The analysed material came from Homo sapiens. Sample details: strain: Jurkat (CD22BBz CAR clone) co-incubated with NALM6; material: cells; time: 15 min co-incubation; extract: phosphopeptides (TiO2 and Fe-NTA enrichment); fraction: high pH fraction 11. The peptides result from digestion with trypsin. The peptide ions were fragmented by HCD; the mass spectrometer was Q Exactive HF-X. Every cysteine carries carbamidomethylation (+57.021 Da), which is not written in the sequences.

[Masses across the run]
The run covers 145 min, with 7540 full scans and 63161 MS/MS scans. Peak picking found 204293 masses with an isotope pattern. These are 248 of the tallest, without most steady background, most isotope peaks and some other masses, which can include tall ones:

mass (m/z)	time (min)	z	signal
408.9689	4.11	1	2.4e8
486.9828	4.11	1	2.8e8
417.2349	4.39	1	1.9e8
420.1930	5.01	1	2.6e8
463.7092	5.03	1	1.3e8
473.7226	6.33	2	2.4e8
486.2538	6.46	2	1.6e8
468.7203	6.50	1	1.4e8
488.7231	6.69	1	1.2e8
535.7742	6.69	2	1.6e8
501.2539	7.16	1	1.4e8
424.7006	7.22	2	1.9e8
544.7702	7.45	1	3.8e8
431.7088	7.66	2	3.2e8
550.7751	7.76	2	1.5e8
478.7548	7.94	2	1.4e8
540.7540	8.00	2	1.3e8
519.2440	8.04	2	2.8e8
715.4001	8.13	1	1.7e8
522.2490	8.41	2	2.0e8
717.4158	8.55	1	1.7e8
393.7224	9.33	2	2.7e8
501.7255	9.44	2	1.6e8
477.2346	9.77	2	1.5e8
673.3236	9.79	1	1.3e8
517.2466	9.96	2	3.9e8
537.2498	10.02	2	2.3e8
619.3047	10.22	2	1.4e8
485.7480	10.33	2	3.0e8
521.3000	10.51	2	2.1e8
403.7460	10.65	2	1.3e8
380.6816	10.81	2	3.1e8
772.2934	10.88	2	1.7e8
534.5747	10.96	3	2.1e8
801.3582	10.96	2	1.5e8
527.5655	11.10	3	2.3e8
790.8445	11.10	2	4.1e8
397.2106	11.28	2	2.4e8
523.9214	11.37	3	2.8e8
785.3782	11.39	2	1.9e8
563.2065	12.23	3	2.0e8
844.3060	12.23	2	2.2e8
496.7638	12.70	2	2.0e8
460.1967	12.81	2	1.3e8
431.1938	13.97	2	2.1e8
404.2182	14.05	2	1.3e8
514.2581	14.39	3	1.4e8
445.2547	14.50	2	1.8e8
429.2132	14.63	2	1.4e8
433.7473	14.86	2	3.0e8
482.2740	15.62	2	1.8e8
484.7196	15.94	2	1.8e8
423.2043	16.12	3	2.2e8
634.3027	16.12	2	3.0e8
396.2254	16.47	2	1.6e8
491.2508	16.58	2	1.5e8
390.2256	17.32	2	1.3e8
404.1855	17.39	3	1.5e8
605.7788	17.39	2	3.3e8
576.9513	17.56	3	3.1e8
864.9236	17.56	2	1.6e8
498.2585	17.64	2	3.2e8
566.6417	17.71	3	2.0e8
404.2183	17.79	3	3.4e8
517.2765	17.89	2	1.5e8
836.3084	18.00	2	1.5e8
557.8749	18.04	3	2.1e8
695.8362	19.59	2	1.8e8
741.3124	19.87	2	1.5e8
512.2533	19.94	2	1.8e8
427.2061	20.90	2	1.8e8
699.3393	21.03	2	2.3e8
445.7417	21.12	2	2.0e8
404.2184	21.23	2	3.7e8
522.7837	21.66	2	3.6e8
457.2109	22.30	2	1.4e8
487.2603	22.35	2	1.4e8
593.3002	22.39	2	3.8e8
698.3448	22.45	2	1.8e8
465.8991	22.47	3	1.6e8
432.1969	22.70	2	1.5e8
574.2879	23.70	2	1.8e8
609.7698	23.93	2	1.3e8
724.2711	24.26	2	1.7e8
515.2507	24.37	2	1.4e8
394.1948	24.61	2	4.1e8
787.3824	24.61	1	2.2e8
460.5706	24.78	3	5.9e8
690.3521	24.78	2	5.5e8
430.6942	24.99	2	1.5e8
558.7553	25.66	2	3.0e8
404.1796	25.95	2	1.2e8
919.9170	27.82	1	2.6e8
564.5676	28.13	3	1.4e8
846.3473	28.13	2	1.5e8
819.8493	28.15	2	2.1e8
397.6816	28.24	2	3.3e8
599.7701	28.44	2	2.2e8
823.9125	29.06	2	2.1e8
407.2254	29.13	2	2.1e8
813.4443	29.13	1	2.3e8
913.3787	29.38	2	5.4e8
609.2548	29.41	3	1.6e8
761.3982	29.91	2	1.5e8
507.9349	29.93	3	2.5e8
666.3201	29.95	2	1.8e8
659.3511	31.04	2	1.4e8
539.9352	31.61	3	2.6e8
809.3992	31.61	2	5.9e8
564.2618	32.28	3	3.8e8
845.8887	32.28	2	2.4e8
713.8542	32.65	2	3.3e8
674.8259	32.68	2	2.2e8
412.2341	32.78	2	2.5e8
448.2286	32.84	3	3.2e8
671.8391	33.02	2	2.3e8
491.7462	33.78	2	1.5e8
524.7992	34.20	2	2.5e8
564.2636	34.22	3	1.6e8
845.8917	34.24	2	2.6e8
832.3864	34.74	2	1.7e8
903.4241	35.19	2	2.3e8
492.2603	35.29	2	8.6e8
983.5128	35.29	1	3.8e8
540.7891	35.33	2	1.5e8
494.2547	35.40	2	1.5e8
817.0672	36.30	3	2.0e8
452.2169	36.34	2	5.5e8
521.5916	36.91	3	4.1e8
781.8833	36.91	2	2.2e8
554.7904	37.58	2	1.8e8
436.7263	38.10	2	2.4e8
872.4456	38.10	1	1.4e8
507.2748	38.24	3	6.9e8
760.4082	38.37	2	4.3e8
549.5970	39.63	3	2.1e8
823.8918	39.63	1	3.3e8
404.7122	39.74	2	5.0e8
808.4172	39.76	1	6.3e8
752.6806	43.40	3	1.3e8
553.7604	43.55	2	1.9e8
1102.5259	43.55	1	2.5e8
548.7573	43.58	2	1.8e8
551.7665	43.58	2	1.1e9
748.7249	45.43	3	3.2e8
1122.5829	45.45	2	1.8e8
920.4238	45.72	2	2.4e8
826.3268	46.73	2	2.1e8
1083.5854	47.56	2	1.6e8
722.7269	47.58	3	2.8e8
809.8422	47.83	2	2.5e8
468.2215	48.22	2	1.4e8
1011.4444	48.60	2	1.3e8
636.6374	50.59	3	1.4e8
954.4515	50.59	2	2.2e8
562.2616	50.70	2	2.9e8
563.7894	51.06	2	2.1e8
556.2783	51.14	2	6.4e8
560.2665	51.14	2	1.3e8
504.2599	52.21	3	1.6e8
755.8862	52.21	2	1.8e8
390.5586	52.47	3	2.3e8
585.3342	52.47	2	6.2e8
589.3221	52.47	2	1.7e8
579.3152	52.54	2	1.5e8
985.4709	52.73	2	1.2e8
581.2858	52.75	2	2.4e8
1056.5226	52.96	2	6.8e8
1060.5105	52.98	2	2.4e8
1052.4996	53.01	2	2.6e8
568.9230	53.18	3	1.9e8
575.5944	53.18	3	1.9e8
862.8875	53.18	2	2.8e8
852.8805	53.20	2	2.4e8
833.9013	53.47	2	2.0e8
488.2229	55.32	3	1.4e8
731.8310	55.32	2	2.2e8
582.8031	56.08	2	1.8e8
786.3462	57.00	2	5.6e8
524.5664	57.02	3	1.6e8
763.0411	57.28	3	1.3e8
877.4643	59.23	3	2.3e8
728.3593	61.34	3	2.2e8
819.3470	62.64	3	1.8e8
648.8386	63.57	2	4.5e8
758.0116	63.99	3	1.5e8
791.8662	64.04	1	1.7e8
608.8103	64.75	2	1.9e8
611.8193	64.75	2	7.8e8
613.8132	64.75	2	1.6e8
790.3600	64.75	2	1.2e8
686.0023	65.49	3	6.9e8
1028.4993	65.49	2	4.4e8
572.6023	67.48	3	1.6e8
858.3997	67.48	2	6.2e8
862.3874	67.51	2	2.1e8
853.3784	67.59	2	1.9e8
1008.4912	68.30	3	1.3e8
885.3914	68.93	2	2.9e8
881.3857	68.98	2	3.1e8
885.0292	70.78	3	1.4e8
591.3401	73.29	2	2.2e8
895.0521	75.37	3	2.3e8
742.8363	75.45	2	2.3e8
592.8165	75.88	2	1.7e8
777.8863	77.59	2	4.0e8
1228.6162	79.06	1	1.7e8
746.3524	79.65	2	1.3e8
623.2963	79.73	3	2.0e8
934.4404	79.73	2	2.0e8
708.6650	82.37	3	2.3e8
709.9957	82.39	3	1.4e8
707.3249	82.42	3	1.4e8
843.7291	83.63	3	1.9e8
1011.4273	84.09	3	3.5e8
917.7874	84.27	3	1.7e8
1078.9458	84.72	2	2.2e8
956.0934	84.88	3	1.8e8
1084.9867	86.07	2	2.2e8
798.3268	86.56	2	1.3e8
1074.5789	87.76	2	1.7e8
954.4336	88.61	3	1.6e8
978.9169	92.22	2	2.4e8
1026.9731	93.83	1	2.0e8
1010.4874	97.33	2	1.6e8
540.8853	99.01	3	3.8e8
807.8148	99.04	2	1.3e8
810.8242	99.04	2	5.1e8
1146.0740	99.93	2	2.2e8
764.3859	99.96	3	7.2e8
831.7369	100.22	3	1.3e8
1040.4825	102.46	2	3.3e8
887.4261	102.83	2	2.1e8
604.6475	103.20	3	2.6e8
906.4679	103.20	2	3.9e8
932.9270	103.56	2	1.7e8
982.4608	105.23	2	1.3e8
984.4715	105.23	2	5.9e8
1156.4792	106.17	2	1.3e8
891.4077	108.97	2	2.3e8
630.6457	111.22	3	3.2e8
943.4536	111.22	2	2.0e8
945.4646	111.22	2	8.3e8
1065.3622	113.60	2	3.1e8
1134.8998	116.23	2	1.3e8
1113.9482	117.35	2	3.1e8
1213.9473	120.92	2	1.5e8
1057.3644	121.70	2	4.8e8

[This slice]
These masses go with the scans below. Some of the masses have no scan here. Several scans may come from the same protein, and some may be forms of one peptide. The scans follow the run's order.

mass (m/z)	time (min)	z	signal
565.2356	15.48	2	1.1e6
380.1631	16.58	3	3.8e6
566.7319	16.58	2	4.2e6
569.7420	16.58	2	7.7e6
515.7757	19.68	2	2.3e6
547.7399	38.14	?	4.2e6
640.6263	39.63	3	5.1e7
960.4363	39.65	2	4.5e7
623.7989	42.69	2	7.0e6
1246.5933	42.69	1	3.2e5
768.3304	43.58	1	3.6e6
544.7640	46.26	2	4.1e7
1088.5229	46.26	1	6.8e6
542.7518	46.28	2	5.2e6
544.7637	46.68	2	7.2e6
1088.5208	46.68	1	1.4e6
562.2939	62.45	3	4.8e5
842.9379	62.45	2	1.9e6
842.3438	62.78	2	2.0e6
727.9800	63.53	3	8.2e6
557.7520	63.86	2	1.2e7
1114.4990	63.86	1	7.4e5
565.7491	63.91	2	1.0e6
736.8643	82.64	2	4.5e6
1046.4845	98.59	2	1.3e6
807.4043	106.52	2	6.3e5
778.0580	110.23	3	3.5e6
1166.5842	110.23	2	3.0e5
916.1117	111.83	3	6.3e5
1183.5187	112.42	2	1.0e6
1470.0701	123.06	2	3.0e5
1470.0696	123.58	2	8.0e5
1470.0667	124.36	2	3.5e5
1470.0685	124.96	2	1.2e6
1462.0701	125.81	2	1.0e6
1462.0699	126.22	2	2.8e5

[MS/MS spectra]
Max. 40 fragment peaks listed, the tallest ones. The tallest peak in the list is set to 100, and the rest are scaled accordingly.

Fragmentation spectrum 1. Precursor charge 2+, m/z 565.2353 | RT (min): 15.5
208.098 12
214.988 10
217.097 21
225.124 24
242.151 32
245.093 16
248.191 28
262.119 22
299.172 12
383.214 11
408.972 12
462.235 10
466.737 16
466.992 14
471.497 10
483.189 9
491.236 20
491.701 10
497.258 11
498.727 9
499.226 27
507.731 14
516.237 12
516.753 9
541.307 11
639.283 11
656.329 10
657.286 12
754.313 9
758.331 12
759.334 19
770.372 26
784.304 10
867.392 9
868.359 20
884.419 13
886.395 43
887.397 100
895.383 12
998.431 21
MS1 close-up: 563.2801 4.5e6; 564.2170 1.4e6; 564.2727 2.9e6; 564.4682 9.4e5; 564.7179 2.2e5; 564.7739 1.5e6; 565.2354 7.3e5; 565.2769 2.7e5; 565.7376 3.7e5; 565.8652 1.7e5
Marked peaks: 245.093: b2-17, 248.191: y2, 262.119: b2, 483.189: y8-17^2, 491.701: y8^2, 541.307: y5-98, 639.283: y5, 656.329: y6-98, 754.313: y6, 770.372: y7-98, 784.304: b7-98, 868.359: y7, 884.419: y8-98
Hits:
1. FNNDSHS[+79.9663]PK[+4.0251] | 85%
2. FNNDS[+79.9663]HSPK[+4.0251] | 10%
Localization is not certain.

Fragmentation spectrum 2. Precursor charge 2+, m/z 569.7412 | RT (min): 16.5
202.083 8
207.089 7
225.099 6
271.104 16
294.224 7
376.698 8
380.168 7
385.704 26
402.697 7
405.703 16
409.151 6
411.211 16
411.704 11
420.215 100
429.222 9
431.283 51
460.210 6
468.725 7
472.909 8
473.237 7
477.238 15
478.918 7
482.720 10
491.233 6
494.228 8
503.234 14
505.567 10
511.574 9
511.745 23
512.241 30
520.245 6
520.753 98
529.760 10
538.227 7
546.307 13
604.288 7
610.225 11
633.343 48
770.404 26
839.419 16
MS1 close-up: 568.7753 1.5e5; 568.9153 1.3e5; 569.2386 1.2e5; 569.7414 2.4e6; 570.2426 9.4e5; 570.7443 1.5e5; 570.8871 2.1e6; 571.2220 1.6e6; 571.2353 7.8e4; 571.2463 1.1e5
Marked peaks: 202.083: b2, 207.089: int HS-18, 225.099: int HS, 271.104: b3-98, 294.224: y2, 376.698: y6-18^2, 385.704: y6^2, 420.215: y7-98^2, 431.283: y3, 477.238: y8-98^2, 520.753: prec-98^2, 546.307: y4, 610.225: b6-98, 633.343: y5, 770.404: y6, 839.419: y7-98
Hits:
1. SNS[+79.9663]HSDHIR[+6.0201] | 99%

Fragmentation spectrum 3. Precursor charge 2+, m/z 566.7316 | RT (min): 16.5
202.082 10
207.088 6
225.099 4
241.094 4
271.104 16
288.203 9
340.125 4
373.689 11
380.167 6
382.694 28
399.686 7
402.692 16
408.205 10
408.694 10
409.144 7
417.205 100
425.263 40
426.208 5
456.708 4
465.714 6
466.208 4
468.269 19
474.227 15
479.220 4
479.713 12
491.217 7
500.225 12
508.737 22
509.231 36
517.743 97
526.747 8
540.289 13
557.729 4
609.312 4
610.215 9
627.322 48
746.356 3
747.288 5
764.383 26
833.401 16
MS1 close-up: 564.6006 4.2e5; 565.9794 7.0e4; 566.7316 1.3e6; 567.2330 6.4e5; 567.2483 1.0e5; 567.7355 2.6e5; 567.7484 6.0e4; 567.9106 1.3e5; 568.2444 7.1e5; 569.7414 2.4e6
Against scan 2, the neutral mass is about 6.02 Da lighter. The peaks in common include scan 2's b2. Moved by the same mass: scan 2's y2 to 288.203, y3 to 425.263, y4 to 540.289, y5 to 627.322, y6 to 764.383.
Marked peaks: 202.082: b2, 207.088: int HS-18, 225.099: int HS, 271.104: b3-98, 288.203: y2, 340.125: int HSD, 373.689: y6-18^2, 382.694: y6^2, 417.205: y7-98^2, 425.263: y3, 474.227: y8-98^2, 517.743: prec-98^2, 540.289: y4, 557.729: prec-18^2, 609.312: y5-18, 627.322: y5, 747.288: b7-98, 764.383: y6, 833.401: y7-98
Hits:
1. SNS[+79.9663]HSDHIR | 99%

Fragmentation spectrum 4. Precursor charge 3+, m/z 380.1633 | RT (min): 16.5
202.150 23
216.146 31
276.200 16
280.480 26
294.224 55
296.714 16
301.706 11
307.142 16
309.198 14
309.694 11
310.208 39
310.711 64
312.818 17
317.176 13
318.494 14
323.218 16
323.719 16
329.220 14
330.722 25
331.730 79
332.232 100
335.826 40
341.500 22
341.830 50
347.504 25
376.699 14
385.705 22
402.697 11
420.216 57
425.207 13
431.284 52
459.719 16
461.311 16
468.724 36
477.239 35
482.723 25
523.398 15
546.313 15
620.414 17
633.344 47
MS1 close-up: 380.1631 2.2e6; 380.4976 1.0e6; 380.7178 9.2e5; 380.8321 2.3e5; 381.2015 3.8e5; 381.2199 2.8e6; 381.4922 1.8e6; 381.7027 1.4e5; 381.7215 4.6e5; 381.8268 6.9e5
The same neutral mass as scan 2, in a different charge state and at about the same time. Shared peaks include that scan's y2, y3, y4, y5 and y6^2.
Marked peaks: 216.146: y3^2, 294.224: y2, 317.176: y5^2, 347.504: prec-98^3, 376.699: y6-18^2, 385.705: y6^2, 420.216: y7-98^2, 431.284: y3, 477.239: y8-98^2, 546.313: y4, 633.344: y5
Hits:
1. SNS[+79.9663]HSDHIR[+6.0201] | 98%

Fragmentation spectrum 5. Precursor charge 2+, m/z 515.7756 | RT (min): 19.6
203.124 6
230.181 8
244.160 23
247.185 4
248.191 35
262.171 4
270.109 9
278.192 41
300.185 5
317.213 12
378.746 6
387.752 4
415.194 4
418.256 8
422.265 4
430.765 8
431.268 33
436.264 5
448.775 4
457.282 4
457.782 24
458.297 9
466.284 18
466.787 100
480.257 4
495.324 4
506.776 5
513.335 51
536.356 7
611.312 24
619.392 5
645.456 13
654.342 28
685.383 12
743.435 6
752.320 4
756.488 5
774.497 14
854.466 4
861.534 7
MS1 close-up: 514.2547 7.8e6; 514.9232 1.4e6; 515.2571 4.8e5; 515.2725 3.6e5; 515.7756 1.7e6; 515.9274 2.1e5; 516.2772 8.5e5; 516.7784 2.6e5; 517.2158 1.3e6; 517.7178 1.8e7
Marked peaks: 230.181: y2-18, 244.160: int EK[+4.0251]-18, 248.191: y2, 262.171: int EK[+4.0251], 270.109: b3-18, 317.213: y3-98, 387.752: y7-98^2, 415.194: y3, 431.268: y8-98^2, 466.787: prec-98^2, 480.257: y8^2, 506.776: prec-18^2, 513.335: y5-98, 611.312: y5, 645.456: y6-98, 685.383: b7-98, 743.435: y6, 774.497: y7-98, 854.466: y7-18, 861.534: y8-98
Hits:
1. ASEK[+4.0251]PVS[+79.9663]PK[+4.0251] | 99%

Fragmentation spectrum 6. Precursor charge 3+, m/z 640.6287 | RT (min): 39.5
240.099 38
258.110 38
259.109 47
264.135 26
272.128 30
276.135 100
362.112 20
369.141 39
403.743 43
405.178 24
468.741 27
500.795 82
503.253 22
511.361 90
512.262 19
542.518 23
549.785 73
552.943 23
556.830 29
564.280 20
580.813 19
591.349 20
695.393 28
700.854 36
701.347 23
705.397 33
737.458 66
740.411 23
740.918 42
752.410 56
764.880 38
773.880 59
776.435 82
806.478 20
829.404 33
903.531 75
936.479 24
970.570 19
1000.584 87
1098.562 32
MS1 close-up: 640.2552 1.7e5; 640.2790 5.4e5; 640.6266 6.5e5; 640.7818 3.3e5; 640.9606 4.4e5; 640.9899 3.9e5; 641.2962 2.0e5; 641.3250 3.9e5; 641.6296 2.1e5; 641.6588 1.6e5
Marked peaks: 240.099: int QE-18, 258.110: int QE, 259.109: b2-17, 276.135: b2, 362.112: int PPS[+79.9663], 403.743: y7-98^2, 405.178: b3, 500.795: y9-98^2, 511.361: y4, 549.785: y9^2, 580.813: y10-98^2, 737.458: y6, 773.880: y13-98^2, 806.478: y7-98, 903.531: y8-98, 1000.584: y9-98, 1098.562: y9
Hits:
1. FQEQECPPS[+79.9663]PEPTR[+6.0201]K[+4.0251] | 99%

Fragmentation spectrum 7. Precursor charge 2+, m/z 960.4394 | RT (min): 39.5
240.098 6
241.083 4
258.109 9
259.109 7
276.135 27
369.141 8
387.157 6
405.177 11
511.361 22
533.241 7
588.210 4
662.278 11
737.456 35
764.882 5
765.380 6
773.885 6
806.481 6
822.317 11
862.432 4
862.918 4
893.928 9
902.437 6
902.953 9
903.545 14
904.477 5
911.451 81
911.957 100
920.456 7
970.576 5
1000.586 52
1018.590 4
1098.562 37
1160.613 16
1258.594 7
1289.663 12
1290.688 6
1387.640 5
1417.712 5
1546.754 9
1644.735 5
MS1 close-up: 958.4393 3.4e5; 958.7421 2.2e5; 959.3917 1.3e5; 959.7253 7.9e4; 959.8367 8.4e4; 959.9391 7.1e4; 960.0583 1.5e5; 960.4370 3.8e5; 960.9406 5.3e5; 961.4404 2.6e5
Same neutral mass as scan 6, at another charge and at about the same time. The peaks in common include scan 6's b2, b3, y4, y6 and y9.
Marked peaks: 240.098: int QE-18, 258.109: int QE, 259.109: b2-17, 276.135: b2, 405.177: b3, 511.361: y4, 533.241: b4, 588.210: int PPS[+79.9663]PE, 662.278: b5, 737.456: y6, 773.885: y13-98^2, 806.481: y7-98, 822.317: b6, 903.545: y8-98, 911.451: prec-98^2, 911.957: prec-98^2 iso1, 1000.586: y9-98, 1098.562: y9, 1160.613: y10-98, 1258.594: y10, 1289.663: y11-98, 1387.640: y11, 1417.712: y12-98, 1546.754: y13-98, 1644.735: y13
Hits:
1. FQEQECPPS[+79.9663]PEPTR[+6.0201]K[+4.0251] | 99%

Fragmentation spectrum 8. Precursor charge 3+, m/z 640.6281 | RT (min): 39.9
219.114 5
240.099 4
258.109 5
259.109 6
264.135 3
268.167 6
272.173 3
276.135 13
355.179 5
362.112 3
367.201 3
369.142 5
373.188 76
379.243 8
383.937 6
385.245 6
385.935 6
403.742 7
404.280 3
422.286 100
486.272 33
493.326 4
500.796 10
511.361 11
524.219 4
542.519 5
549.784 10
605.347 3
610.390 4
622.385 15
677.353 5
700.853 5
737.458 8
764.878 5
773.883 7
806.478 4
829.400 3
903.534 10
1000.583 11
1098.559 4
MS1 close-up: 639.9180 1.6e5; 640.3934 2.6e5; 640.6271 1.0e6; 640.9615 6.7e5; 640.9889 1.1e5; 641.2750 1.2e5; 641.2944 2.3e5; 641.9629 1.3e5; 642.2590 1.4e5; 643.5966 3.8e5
Same neutral mass as scan 7, at another charge and at about the same time. Recurring here: that scan's b2, y4, y6 and y9.
Marked peaks: 259.109: b2-17, 276.135: b2, 362.112: int PPS[+79.9663], 403.742: y7-98^2, 500.796: y9-98^2, 511.361: y4, 549.784: y9^2, 737.458: y6, 773.883: y13-98^2, 806.478: y7-98, 903.534: y8-98, 1000.583: y9-98, 1098.559: y9
Hits:
1. FQEQECPPS[+79.9663]PEPTR[+6.0201]K[+4.0251] | 90%

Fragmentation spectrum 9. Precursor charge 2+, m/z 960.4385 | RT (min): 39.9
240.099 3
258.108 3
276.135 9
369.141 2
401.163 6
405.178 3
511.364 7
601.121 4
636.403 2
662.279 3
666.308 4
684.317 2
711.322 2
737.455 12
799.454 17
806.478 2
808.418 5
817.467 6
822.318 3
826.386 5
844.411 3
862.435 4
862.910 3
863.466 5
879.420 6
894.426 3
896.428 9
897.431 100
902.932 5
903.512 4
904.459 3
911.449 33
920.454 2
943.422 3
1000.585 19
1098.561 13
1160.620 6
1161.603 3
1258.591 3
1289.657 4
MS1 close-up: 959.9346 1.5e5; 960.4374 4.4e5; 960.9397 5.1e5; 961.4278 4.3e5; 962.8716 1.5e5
Same neutral mass as scan 8, at another charge and at about the same time. The peaks in common include scan 8's b2, y4, y6 and y9.
Marked peaks: 276.135: b2, 405.178: b3, 511.364: y4, 662.279: b5, 737.455: y6, 806.478: y7-98, 822.318: b6, 904.459: y7, 911.449: prec-98^2, 1000.585: y9-98, 1098.561: y9, 1160.620: y10-98, 1258.591: y10, 1289.657: y11-98
Hits:
1. FQEQECPPS[+79.9663]PEPTR[+6.0201]K[+4.0251] | 99%

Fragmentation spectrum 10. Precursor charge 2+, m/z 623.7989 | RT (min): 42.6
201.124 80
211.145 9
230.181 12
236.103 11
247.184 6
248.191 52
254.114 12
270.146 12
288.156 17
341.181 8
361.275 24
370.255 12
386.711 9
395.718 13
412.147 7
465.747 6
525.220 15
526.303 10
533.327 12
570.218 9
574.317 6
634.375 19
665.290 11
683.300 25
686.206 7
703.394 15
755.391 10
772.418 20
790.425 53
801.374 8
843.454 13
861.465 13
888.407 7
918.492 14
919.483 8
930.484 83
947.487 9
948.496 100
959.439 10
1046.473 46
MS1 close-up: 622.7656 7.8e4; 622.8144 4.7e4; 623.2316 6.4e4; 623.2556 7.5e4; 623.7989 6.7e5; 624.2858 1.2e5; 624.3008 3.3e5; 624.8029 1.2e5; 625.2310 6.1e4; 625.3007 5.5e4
Marked peaks: 201.124: b2, 211.145: int LP, 230.181: y2-18, 248.191: y2, 270.146: b3-18, 288.156: b3, 341.181: b4-18, 361.275: y3, 395.718: y8-98^2, 533.327: y5, 634.375: y6, 703.394: y7-98, 790.425: y8-98, 801.374: y7, 861.465: y9-98, 888.407: y8, 948.496: y10-98, 959.439: y9, 1046.473: y10
Hits:
1. TVSASS[+79.9663]TGDLPK[+4.0251] | 98%

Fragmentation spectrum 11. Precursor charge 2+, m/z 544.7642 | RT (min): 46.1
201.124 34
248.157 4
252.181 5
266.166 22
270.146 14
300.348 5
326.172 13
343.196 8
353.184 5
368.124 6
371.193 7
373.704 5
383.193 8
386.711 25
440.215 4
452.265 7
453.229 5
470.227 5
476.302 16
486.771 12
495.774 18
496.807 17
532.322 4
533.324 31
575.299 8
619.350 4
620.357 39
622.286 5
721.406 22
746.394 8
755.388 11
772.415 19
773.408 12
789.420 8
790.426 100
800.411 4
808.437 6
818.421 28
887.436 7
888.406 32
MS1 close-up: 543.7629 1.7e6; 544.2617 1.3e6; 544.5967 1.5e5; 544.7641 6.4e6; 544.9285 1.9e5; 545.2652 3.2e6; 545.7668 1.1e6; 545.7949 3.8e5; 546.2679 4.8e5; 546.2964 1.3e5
Marked peaks: 201.124: b2, 248.157: y2-18, 266.166: y2, 270.146: b3-98, 326.172: int PLD, 368.124: b3, 371.193: b4-98, 383.193: int GPLD, 452.265: y9-98^2, 476.302: y4, 495.774: prec-98^2, 533.324: y5, 620.357: y6, 721.406: y7, 790.426: y8-98, 888.406: y8
Hits:
1. SIS[+79.9663]TSGPLDK[+4.0251] | 98%

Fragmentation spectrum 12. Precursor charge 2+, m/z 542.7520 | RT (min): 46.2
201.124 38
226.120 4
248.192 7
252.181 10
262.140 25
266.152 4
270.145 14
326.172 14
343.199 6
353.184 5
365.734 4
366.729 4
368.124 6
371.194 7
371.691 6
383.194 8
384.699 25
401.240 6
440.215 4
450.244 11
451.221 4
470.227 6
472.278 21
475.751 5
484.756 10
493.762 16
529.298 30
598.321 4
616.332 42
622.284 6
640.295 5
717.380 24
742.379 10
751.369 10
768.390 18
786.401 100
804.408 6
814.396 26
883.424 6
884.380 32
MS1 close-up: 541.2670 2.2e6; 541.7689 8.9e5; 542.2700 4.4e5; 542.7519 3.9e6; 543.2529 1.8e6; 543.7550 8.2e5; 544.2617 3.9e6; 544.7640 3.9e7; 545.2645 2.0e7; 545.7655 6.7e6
Against scan 11, the neutral mass is about 4.02 Da lighter. Recurring here: scan 11's b2 and b3. Moved by the same mass: scan 11's y2 to 262.140, y4 to 472.278, y5 to 529.298, y6 to 616.332, y7 to 717.380.
Marked peaks: 201.124: b2, 262.140: y2, 270.145: b3-98, 326.172: int PLD, 368.124: b3, 371.194: b4-98, 383.194: int GPLD, 450.244: y9-98^2, 472.278: y4, 493.762: prec-98^2, 529.298: y5, 598.321: y6-18, 616.332: y6, 717.380: y7, 786.401: y8-98, 884.380: y8
Hits:
1. SIS[+79.9663]TSGPLDK | 99%

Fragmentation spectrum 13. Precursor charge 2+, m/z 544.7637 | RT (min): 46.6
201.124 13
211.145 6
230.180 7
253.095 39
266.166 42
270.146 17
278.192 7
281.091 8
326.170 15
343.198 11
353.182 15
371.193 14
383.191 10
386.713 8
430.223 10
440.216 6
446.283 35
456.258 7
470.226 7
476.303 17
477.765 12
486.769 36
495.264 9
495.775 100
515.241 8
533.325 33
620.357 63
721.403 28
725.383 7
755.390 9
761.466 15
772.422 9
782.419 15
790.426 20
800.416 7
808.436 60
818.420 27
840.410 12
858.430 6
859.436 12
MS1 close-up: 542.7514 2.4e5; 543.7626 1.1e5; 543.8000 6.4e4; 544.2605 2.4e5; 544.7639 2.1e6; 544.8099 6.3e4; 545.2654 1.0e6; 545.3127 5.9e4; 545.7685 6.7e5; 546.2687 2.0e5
The same precursor as scan 11 and at about the same time. A modification may sit on another residue here, which would move the fragments between the two sites. Shared peaks include scan 11's y2, y4, y5, y6 and y7.
Marked peaks: 201.124: int IS, 211.145: int PL, 253.095: a2, 266.166: y2, 270.146: b3-98, 281.091: b2, 326.170: int PLD, 371.193: b4-98, 383.191: int GPLD, 476.303: y4, 495.775: prec-98^2, 533.325: y5, 620.357: y6, 721.403: y7, 725.383: b8-98, 790.426: y8-18, 808.436: y8, 840.410: b9-98
Hits:
1. S[+79.9663]ISTSGPLDK[+4.0251] | 95%

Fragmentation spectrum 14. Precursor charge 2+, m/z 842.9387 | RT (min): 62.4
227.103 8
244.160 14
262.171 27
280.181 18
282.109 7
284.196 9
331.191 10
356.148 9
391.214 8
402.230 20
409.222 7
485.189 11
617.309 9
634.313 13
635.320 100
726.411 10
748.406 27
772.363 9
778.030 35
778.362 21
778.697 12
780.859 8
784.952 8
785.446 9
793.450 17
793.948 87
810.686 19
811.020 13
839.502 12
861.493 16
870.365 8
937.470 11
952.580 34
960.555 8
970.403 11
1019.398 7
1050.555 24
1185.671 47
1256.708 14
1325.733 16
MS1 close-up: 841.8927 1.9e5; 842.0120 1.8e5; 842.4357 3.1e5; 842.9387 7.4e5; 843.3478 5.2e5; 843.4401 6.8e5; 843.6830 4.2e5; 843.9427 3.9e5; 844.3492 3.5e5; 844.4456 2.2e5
Marked peaks: 227.103: int PE, 244.160: b2-18, 262.171: b2, 280.181: y2, 331.191: b3-98, 356.148: int PEE, 391.214: y3-18, 402.230: b4-98, 409.222: y3, 485.189: int PEEE, 617.309: y5-18, 635.320: y5, 726.411: b7-98, 748.406: y6, 793.948: prec-98^2, 839.502: b8-98, 861.493: y7, 937.470: b8, 952.580: b9-98, 960.555: y8, 1050.555: b9, 1185.671: y10, 1256.708: y11, 1325.733: y12-98
Hits:
1. K[+4.0251]ES[+79.9663]APQVLLPEEEK[+4.0251] | 99%

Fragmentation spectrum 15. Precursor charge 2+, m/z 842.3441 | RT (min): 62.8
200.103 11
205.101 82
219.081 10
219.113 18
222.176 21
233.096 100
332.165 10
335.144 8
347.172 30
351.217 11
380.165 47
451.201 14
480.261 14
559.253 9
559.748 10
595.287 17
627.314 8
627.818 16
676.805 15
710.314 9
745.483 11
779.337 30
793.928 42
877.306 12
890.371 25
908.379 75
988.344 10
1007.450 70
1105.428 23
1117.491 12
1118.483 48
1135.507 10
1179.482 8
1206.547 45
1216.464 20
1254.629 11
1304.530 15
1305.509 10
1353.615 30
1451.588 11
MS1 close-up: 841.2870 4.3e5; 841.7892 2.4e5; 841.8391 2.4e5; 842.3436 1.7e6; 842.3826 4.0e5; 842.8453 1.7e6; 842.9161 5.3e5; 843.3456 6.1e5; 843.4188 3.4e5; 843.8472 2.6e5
Marked peaks: 200.103: int AQ, 205.101: a2, 219.113: int FA, 222.176: y2, 233.096: b2, 347.172: int FAQ, 351.217: y3, 380.165: b3, 451.201: b4, 480.261: y4, 595.287: y5, 710.314: y6, 779.337: y7-98, 877.306: y7, 908.379: y8-98, 988.344: y8-18, 1007.450: y9-98, 1105.428: y9, 1135.507: y10-98, 1206.547: y11-98, 1216.464: y10-17, 1304.530: y11, 1353.615: y12-98, 1451.588: y12
Hits:
1. TMFAQVES[+79.9663]DDEEAK[+4.0251] | 99%

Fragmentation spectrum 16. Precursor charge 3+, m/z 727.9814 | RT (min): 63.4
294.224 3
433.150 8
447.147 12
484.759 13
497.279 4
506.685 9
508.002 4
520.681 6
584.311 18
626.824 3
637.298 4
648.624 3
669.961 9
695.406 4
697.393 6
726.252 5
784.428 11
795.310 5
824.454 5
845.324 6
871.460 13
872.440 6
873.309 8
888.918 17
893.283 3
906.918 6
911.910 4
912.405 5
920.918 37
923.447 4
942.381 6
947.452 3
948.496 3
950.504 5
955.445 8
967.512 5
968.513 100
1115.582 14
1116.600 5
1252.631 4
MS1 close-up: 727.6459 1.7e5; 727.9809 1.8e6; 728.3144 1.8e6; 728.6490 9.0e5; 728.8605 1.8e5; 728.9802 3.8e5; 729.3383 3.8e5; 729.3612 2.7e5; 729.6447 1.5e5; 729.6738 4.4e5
Marked peaks: 484.759: y9^2, 497.279: y4, 584.311: y5, 626.824: y11^2, 669.961: y17^3, 697.393: y6, 784.428: y7, 871.460: y8, 906.918: y16-98^2, 950.504: y9-18, 955.445: y17-98^2, 968.513: y9, 1115.582: y10, 1252.631: y11
Hits:
1. SSPST[+79.9663]ENM[+15.9949]HFPSSISSQTR[+6.0201] | 50%
2. SSPS[+79.9663]TENM[+15.9949]HFPSSISSQTR[+6.0201] | 45%
Localization is not certain.

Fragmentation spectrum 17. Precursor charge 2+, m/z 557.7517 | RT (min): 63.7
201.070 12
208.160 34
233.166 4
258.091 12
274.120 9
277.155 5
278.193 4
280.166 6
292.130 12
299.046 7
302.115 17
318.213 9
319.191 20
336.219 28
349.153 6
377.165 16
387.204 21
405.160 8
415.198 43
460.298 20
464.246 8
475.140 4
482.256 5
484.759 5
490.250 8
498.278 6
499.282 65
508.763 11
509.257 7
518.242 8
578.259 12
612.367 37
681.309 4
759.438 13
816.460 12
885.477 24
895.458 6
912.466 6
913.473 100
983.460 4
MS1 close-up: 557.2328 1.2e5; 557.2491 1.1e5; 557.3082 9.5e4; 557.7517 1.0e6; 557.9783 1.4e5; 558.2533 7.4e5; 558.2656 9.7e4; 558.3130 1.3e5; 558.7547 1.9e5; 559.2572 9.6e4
Marked peaks: 201.070: b2-98, 208.160: y2, 258.091: b3-98, 277.155: int IY, 292.130: int YQ, 299.046: b2, 319.191: y3-17, 336.219: y3, 349.153: int YQG, 405.160: b4-98, 482.256: y4-17, 499.282: y4, 508.763: prec-98^2, 518.242: b5-98, 612.367: y5, 681.309: b6-98, 759.438: y6, 816.460: y7, 885.477: y8-98, 983.460: y8
Hits:
1. MS[+79.9663]GFIYQGK[+4.0251] | 99%

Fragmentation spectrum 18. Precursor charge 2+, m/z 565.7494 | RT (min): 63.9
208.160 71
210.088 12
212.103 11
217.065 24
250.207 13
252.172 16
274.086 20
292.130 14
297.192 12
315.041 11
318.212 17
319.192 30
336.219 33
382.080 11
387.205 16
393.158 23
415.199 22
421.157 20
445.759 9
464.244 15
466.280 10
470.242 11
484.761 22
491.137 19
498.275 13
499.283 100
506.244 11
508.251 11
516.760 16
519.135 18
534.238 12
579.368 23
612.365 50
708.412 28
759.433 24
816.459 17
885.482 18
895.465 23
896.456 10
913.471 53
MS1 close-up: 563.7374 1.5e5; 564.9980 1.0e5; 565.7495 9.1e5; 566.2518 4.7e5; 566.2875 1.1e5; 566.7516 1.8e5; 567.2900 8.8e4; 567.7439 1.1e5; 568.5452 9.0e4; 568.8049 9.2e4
Compared with scan 17, the neutral mass is about 16.00 Da heavier. Recurring here: scan 17's y2, y3, y4, y5, y6 and y7. Shifted by that mass: scan 17's b2 to 315.041.
Marked peaks: 208.160: y2, 217.065: b2-98, 274.086: b3-98, 292.130: int YQ, 315.041: b2, 319.192: y3-17, 336.219: y3, 421.157: b4-98, 491.137: a4, 499.283: y4, 516.760: prec-98^2, 519.135: b4, 534.238: b5-98, 612.365: y5, 759.433: y6, 816.459: y7, 885.482: y8-98
Hits:
1. M[+15.9949]S[+79.9663]GFIYQGK[+4.0251] | 99%

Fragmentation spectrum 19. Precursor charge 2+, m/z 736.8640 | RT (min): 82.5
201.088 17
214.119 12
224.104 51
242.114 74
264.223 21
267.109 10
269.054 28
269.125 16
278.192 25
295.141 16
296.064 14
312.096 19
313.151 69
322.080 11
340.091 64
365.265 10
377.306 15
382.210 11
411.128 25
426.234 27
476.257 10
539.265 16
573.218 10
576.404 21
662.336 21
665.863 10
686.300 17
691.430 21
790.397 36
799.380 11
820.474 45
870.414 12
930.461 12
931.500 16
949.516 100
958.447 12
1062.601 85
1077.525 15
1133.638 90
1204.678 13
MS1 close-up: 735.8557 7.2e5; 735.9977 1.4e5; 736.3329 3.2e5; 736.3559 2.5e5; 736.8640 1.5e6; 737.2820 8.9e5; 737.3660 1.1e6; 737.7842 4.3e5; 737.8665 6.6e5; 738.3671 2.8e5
Marked peaks: 242.114: b3-98, 264.223: y2, 269.054: b2, 312.096: a3, 313.151: b4-98, 322.080: b3-18, 340.091: b3, 377.306: y3, 411.128: b4, 426.234: b5-98, 576.404: y5, 691.430: y6, 820.474: y7, 931.500: y8-18, 949.516: y8, 1062.601: y9, 1133.638: y10, 1204.678: y11
Hits:
1. S[+79.9663]TAALEEDAQILK[+4.0251] | 80%
2. ST[+79.9663]AALEEDAQILK[+4.0251] | 15%
Localization is not certain.

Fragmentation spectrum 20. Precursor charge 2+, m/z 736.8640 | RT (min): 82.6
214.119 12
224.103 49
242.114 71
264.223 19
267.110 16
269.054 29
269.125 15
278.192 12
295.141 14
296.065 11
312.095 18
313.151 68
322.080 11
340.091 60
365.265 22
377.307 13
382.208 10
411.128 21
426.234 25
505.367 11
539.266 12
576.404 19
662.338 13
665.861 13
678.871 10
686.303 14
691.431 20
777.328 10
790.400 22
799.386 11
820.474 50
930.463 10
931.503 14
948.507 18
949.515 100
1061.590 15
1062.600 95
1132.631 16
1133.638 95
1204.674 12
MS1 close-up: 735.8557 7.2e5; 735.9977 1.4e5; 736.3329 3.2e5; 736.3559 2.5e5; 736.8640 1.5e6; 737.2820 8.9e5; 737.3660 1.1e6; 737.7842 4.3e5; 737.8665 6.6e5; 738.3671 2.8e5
Marked peaks: 242.114: b3-98, 264.223: y2, 269.054: b2, 312.095: a3, 313.151: b4-98, 322.080: b3-18, 340.091: b3, 377.307: y3, 411.128: b4, 426.234: b5-98, 505.367: y4, 576.404: y5, 691.431: y6, 820.474: y7, 931.503: y8-18, 949.515: y8, 1062.600: y9, 1133.638: y10, 1204.674: y11
Hits:
1. S[+79.9663]TAALEEDAQILK[+4.0251] | 80%
2. ST[+79.9663]AALEEDAQILK[+4.0251] | 15%
Localization is not certain.

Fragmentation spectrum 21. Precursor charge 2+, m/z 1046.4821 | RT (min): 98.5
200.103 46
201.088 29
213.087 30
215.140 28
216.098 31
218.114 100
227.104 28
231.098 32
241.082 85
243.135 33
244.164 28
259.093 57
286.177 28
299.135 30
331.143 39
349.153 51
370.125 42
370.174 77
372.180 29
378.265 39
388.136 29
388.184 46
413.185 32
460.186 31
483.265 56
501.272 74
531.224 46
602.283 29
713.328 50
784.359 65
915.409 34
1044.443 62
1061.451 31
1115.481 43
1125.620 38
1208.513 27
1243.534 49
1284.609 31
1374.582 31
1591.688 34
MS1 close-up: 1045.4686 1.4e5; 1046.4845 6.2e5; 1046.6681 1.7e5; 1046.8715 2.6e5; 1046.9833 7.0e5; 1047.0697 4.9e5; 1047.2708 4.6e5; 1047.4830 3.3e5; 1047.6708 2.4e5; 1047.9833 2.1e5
Marked peaks: 200.103: y2-18, 201.088: y2-17, 218.114: y2, 331.143: y3-18, 349.153: y3, 388.184: int SQTA, 413.185: int PEW, 460.186: y4-17, 483.265: b5-18, 501.272: b5, 531.224: y5-17, 713.328: int PEWTAQ, 1061.451: y10-17, 1284.609: b12, 1591.688: y14
Hits:
1. ISQTAPEWTAQAMEAQMAQ | 60%

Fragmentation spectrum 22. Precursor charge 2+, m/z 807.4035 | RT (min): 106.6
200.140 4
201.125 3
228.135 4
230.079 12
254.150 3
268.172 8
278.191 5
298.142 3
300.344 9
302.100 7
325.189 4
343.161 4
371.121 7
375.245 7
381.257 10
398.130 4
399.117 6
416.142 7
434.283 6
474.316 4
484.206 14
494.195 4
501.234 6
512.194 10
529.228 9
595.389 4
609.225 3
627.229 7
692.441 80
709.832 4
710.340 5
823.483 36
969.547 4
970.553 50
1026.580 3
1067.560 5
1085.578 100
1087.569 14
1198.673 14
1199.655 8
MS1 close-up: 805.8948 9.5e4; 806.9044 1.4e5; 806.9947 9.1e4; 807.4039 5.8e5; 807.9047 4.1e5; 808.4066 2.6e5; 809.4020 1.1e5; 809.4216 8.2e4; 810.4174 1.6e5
Marked peaks: 200.140: int NI-28, 201.125: int LS, 228.135: int NI, 230.079: int DN, 268.172: y2, 302.100: b3, 343.161: int DNI, 381.257: y3, 398.130: b4-18, 399.117: b4-17, 416.142: b4, 501.234: a5, 529.228: b5, 595.389: y5, 627.229: b6-17, 692.441: y6, 823.483: y7, 970.553: y8, 1067.560: y9-18, 1085.578: y9, 1198.673: y10
Hits:
1. GEDNIDFMPTILSR[+6.0201] | 99%

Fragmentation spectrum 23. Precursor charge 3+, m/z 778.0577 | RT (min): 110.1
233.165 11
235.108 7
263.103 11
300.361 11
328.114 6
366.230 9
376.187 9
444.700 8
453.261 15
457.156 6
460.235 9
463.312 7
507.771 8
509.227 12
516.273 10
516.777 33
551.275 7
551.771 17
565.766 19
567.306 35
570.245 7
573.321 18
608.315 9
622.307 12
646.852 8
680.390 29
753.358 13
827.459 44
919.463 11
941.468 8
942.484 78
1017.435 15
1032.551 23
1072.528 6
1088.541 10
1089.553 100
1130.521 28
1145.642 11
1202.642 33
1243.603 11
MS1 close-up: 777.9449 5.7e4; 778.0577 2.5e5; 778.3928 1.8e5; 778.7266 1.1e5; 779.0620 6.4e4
Marked peaks: 235.108: int FD-28, 263.103: int FD, 328.114: int PDD, 366.230: y3, 376.187: int LFD, 444.700: b7^2, 453.261: y4, 457.156: int EPDD, 460.235: b8-98^2, 463.312: b4-98, 509.227: b8^2, 516.777: b9-98^2, 565.766: b9^2, 567.306: y5, 570.245: int PDDEL, 573.321: b10-98^2, 622.307: b10^2, 646.852: b11-98^2, 680.390: y6, 753.358: b12^2, 827.459: y7, 919.463: b8-98, 942.484: y8, 1017.435: b8, 1032.551: b9-98, 1072.528: y9-17, 1089.553: y9, 1130.521: b9, 1145.642: b10-98, 1202.642: y10, 1243.603: b10
Hits:
1. K[+4.0251]K[+4.0251]S[+79.9663]EPDDELLFDFLNSSQK[+4.0251] | 99%

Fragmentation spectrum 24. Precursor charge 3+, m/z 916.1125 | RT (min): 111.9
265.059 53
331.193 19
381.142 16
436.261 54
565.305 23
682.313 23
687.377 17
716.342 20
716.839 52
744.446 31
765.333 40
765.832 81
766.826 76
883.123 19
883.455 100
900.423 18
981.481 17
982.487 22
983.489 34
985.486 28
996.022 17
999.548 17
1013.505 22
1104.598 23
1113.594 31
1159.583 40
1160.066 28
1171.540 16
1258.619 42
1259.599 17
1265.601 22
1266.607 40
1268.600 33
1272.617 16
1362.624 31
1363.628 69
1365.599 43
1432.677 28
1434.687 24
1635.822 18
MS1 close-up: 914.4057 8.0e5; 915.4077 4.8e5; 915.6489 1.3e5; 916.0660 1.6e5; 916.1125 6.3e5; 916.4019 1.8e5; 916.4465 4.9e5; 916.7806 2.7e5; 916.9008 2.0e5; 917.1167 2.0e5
Marked peaks: 331.193: b3-98, 436.261: y4, 565.305: y5, 687.377: y12^2, 883.455: prec-98^3, 900.423: b8-98, 996.022: y17^2, 999.548: y9, 1013.505: b9-98, 1113.594: y10, 1159.583: y20^2, 1258.619: y22-98^2, 1635.822: y14
Hits:
1. K[+4.0251]S[+79.9663]EPDDELLFDFLNSSQK[+4.0251]EPTGR[+6.0201] | 90%

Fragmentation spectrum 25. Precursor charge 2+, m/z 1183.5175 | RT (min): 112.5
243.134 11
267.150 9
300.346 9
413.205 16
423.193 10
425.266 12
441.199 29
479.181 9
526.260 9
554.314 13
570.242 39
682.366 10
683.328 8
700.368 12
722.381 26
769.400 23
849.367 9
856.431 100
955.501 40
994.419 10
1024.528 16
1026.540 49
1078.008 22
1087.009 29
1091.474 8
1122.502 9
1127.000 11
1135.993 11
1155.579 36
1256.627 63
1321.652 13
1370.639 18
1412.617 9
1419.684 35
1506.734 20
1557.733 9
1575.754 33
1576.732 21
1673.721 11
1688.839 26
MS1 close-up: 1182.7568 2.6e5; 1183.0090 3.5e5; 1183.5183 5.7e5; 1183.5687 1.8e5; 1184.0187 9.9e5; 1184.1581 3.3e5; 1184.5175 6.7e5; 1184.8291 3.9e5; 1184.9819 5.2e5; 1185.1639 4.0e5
Marked peaks: 425.266: y3, 479.181: b4, 554.314: y4, 682.366: y5, 769.400: y6, 849.367: b8-98, 856.431: y7, 955.501: y8, 1026.540: y9, 1155.579: y10, 1256.627: y11, 1412.617: b13-98, 1419.684: y12, 1506.734: y13, 1575.754: y14-98, 1673.721: y14, 1688.839: y15-98
Hits:
1. FSEDTLS[+79.9663]SYTEAVSSQEMLR[+6.0201] | 95%

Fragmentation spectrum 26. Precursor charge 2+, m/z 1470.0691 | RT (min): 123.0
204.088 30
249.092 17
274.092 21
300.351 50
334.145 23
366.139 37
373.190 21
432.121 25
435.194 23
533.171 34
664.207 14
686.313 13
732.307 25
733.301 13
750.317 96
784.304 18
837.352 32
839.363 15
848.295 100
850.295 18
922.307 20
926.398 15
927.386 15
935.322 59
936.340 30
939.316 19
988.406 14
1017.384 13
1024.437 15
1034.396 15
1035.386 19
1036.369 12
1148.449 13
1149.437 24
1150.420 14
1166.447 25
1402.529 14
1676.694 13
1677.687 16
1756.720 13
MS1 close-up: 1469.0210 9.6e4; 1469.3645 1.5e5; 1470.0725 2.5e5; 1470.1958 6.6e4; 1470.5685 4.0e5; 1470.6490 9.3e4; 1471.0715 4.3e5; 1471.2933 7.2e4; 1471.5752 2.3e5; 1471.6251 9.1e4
Marked peaks: 249.092: int TM[+15.9949], 334.145: y3-98, 373.190: int PFQ, 432.121: y3, 435.194: y4-98, 533.171: y4, 664.207: y5, 750.317: y7-98, 837.352: y8-98, 848.295: y7, 935.322: y8, 939.316: b9, 988.406: b10-64, 1034.396: b10-18, 1035.386: b10-17, 1148.449: b11-18, 1166.447: b11
Hits:
1. DDGEM[+15.9949]GGNFLNPFQSESYSPSMTM[+15.9949]S[+79.9663]V | 90%

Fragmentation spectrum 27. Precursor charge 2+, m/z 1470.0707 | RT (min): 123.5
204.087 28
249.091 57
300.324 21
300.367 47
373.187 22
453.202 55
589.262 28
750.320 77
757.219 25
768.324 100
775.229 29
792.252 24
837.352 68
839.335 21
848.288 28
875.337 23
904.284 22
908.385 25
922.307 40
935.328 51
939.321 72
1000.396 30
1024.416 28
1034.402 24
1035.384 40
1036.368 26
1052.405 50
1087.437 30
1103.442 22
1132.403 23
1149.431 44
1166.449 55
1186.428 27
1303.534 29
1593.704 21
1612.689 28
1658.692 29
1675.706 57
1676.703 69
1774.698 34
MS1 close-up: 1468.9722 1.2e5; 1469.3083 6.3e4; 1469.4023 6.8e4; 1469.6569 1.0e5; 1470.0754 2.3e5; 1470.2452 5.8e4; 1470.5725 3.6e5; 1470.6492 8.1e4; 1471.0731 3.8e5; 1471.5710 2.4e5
Same precursor as scan 26 and at about the same time. A modification may sit on another residue here, which would move the fragments between the two sites. The peaks in common include scan 26's b9, b11 and y8.
Marked peaks: 249.091: int TM[+15.9949], 373.187: int PFQ, 453.202: y4, 589.262: int PFQSE, 750.320: y7-18, 775.229: b8-17, 792.252: b8, 837.352: y8-98, 935.328: y8, 939.321: b9, 1024.416: a10, 1034.402: b10-18, 1035.384: b10-17, 1052.405: b10, 1149.431: b11-17, 1166.449: b11, 1303.534: y12-98, 1675.706: y15-98, 1676.703: y15-98 iso1
Hits:
1. DDGEM[+15.9949]GGNFLNPFQSESYS[+79.9663]PSMTM[+15.9949]SV | 55%
2. DDGEM[+15.9949]GGNFLNPFQSESYSPS[+79.9663]MTM[+15.9949]SV | 30%
Localization is not certain.

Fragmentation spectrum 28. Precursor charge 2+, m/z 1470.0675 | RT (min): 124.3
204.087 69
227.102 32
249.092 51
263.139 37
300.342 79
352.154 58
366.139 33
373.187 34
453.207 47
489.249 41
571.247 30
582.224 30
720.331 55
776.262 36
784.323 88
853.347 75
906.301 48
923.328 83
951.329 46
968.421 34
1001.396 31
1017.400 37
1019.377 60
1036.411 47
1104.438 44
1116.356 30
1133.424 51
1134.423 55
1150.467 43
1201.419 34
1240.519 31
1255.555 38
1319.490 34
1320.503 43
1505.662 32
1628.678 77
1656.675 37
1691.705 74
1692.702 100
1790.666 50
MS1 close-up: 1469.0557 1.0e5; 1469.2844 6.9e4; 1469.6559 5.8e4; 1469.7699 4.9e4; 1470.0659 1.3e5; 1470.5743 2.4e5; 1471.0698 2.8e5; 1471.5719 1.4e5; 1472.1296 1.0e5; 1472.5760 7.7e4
Marked peaks: 249.092: int M[+15.9949]T, 352.154: y3, 453.207: y4, 489.249: int NFLN, 582.224: y5-18, 720.331: y7-64, 776.262: b8, 784.323: y7, 853.347: y8-98, 906.301: b9-17, 923.328: b9, 951.329: y8, 1019.377: b10-17, 1036.411: b10, 1133.424: b11-17, 1134.423: b11-17 iso1, 1150.467: b11, 1201.419: y10, 1691.705: y15-98, 1692.702: y15-98 iso1
Hits:
1. DDGEMGGNFLNPFQSESYS[+79.9663]PSM[+15.9949]TM[+15.9949]SV | 90%

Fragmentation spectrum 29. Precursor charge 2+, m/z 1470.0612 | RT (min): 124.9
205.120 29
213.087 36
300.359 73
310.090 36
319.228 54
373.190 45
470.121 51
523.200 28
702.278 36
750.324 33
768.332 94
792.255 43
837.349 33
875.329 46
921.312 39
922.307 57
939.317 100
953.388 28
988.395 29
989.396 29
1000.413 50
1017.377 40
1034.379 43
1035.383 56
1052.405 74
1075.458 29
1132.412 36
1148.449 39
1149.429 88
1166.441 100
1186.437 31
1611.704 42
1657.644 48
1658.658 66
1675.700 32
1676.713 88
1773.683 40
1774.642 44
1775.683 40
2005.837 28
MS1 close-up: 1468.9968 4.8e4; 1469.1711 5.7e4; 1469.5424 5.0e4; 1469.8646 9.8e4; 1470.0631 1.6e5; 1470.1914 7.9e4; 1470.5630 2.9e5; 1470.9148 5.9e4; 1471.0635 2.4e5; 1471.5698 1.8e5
Marked peaks: 205.120: y2, 373.190: int PFQ, 750.324: y7-18, 768.332: y7, 792.255: b8, 837.349: y8-98, 921.312: b9-18, 922.307: b9-17, 939.317: b9, 1000.413: y9-98, 1034.379: b10-18, 1035.383: b10-17, 1052.405: b10, 1148.449: b11-18, 1149.429: b11-17, 1166.441: b11, 1675.700: y15-98, 1773.683: y15
Hits:
1. DDGEM[+15.9949]GGNFLNPFQSESYS[+79.9663]PSM[+15.9949]TMSV | 85%

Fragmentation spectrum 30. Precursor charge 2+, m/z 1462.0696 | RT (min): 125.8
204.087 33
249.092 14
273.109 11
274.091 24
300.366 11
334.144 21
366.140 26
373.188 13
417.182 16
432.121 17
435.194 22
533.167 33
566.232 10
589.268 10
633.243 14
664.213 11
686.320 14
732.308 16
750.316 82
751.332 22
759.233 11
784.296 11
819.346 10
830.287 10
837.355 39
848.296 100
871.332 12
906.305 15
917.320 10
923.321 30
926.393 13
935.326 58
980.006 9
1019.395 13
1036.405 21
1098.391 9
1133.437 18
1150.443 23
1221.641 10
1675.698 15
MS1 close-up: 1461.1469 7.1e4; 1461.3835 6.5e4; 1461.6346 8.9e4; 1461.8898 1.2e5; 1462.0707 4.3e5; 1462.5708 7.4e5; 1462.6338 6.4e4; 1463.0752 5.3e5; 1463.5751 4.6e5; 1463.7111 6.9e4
Against scan 29, the neutral mass is about 15.98 Da lighter. Moved by the same mass: that scan's b9 to 923.321, b10 to 1036.405, b11 to 1150.443.
Marked peaks: 249.092: int TM[+15.9949], 334.144: y3-98, 373.188: int PFQ, 417.182: int PSMT, 432.121: y3, 435.194: y4-98, 533.167: y4, 566.232: y5-98, 664.213: y5, 750.316: y7-98, 759.233: b8-17, 784.296: y7-64, 830.287: y7-18, 837.355: y8-98, 848.296: y7, 871.332: y8-64, 917.320: y8-18, 923.321: b9, 935.326: y8, 1036.405: b10, 1098.391: y9, 1150.443: b11, 1675.698: y15-98
Hits:
1. DDGEMGGNFLNPFQSESYSPSMTM[+15.9949]S[+79.9663]V | 90%

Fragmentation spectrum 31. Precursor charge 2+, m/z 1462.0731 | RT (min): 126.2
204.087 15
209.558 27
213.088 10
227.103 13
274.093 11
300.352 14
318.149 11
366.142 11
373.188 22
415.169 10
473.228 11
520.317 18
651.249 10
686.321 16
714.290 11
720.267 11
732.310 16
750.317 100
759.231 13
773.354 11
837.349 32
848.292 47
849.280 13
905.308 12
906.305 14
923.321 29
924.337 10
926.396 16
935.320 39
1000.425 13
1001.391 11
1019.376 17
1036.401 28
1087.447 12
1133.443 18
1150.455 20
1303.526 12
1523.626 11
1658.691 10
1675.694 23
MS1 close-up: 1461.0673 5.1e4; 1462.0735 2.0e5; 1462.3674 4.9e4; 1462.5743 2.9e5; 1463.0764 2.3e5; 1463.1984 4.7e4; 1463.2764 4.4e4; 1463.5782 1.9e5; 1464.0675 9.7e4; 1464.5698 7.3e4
The same precursor as scan 30 and at about the same time. A modification may sit on another residue here, which would move the fragments between the two sites. The peaks in common include that scan's b9, b10, b11, y7 and y8.
Marked peaks: 318.149: y3-98, 373.188: int PFQ, 750.317: y7-98, 759.231: b8-17, 837.349: y8-98, 848.292: y7, 905.308: b9-18, 906.305: b9-17, 923.321: b9, 935.320: y8, 1000.425: y9-98, 1019.376: b10-17, 1036.401: b10, 1087.447: y10-98, 1150.455: b11, 1303.526: y12-98, 1675.694: y15-98
Hits:
1. DDGEMGGNFLNPFQSESYSPSM[+15.9949]TMS[+79.9663]V | 55%
2. DDGEMGGNFLNPFQSESYSPS[+79.9663]M[+15.9949]TMSV | 15%
3. DDGEMGGNFLNPFQSESYSPSM[+15.9949]T[+79.9663]MSV | 10%
4. DDGEMGGNFLNPFQSESYSPSMTM[+15.9949]S[+79.9663]V | 10%
Localization is not certain.

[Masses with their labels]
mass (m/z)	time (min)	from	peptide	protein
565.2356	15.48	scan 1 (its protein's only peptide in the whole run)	FNNDSHS[+79.9663]PK[+4.0251] (site uncertain)	ARHGAP12 (rests on one peptide)
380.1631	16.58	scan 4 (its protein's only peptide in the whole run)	SNS[+79.9663]HSDHIR[+6.0201]	C16orf87 (rests on one peptide)
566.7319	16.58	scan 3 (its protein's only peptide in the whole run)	SNS[+79.9663]HSDHIR	C16orf87 (rests on one peptide)
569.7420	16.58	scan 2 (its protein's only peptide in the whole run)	SNS[+79.9663]HSDHIR[+6.0201]	C16orf87 (rests on one peptide)
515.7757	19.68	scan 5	ASEK[+4.0251]PVS[+79.9663]PK[+4.0251]	ARHGEF7 (or a close relative)
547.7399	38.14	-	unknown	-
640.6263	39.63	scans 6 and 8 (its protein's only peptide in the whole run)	FQEQECPPS[+79.9663]PEPTR[+6.0201]K[+4.0251]	RRAS2 (rests on one peptide)
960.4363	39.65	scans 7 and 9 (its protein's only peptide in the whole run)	FQEQECPPS[+79.9663]PEPTR[+6.0201]K[+4.0251]	RRAS2 (rests on one peptide)
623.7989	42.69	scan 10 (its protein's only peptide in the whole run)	TVSASS[+79.9663]TGDLPK[+4.0251]	SRPK2 (rests on one peptide)
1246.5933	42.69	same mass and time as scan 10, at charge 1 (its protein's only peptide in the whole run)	TVSASS[+79.9663]TGDLPK[+4.0251]	SRPK2 (rests on one peptide)
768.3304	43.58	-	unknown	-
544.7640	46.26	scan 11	SIS[+79.9663]TSGPLDK[+4.0251]	DENND4A
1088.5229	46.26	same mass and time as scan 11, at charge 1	SIS[+79.9663]TSGPLDK[+4.0251]	DENND4A
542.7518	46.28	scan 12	SIS[+79.9663]TSGPLDK	DENND4A
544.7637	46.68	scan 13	S[+79.9663]ISTSGPLDK[+4.0251]	DENND4A
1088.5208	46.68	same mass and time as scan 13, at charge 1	S[+79.9663]ISTSGPLDK[+4.0251]	DENND4A
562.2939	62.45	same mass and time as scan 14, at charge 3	K[+4.0251]ES[+79.9663]APQVLLPEEEK[+4.0251]	ARHGEF7 (or a close relative)
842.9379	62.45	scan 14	K[+4.0251]ES[+79.9663]APQVLLPEEEK[+4.0251]	ARHGEF7 (or a close relative)
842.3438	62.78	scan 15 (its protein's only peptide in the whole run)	TMFAQVES[+79.9663]DDEEAK[+4.0251]	WDR70 (rests on one peptide)
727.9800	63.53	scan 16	SSPST[+79.9663]ENM[+15.9949]HFPSSISSQTR[+6.0201] (site uncertain)	DENND4A
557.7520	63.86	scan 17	MS[+79.9663]GFIYQGK[+4.0251]	ARHGEF7 (or a close relative)
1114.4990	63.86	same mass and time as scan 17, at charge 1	MS[+79.9663]GFIYQGK[+4.0251]	ARHGEF7 (or a close relative)
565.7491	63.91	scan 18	M[+15.9949]S[+79.9663]GFIYQGK[+4.0251]	ARHGEF7 (or a close relative)
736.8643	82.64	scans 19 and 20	S[+79.9663]TAALEEDAQILK[+4.0251] (site uncertain)	ARHGEF7 (or a close relative)
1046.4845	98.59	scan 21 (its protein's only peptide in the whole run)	ISQTAPEWTAQAMEAQMAQ (uncertain)	COPS4, if the peptide is right (rests on one peptide)
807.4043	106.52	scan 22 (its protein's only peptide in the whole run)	GEDNIDFMPTILSR[+6.0201]	MCM5 (rests on one peptide)
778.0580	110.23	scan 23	K[+4.0251]K[+4.0251]S[+79.9663]EPDDELLFDFLNSSQK[+4.0251]	GOLGA5
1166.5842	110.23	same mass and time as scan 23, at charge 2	K[+4.0251]K[+4.0251]S[+79.9663]EPDDELLFDFLNSSQK[+4.0251]	GOLGA5
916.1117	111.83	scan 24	K[+4.0251]S[+79.9663]EPDDELLFDFLNSSQK[+4.0251]EPTGR[+6.0201]	GOLGA5
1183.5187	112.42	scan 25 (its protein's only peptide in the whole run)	FSEDTLS[+79.9663]SYTEAVSSQEMLR[+6.0201]	TMEM94 (rests on one peptide)
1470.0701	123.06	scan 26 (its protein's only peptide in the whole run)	DDGEM[+15.9949]GGNFLNPFQSESYSPSMTM[+15.9949]S[+79.9663]V	SSBP2 (rests on one peptide)
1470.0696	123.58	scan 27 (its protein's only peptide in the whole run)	DDGEM[+15.9949]GGNFLNPFQSESYS[+79.9663]PSMTM[+15.9949]SV (site uncertain)	SSBP2 (rests on one peptide)
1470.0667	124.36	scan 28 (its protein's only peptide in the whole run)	DDGEMGGNFLNPFQSESYS[+79.9663]PSM[+15.9949]TM[+15.9949]SV	SSBP2 (rests on one peptide)
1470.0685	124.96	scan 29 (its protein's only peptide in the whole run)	DDGEM[+15.9949]GGNFLNPFQSESYS[+79.9663]PSM[+15.9949]TMSV	SSBP2 (rests on one peptide)
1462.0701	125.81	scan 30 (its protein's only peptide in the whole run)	DDGEMGGNFLNPFQSESYSPSMTM[+15.9949]S[+79.9663]V	SSBP2 (rests on one peptide)
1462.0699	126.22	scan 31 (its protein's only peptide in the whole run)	DDGEMGGNFLNPFQSESYSPSM[+15.9949]TMS[+79.9663]V (site uncertain)	SSBP2 (rests on one peptide)

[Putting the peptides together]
- Scans 5, 14, 17, 18, 19 and 20: 4 peptides of Isoform 1 of Rho guanine nucleotide exchange factor 7 (ARHGEF7, Q14155-1). These scans cover residues 65-73, 339-347, 525-537 and 558-571 of its 646 residues. Each could also come from a close relative.
- Scans 11, 12, 13 and 16: 2 peptides of C-myc promoter-binding protein (DENND4A, Q7Z401). These scans cover residues 1508-1526 and 1587-1596 of its 1863 residues.
- Scans 23 and 24: 2 peptides of Golgin subfamily A member 5 (GOLGA5, Q8TBA6). These scans cover residues 114-137 of its 731 residues.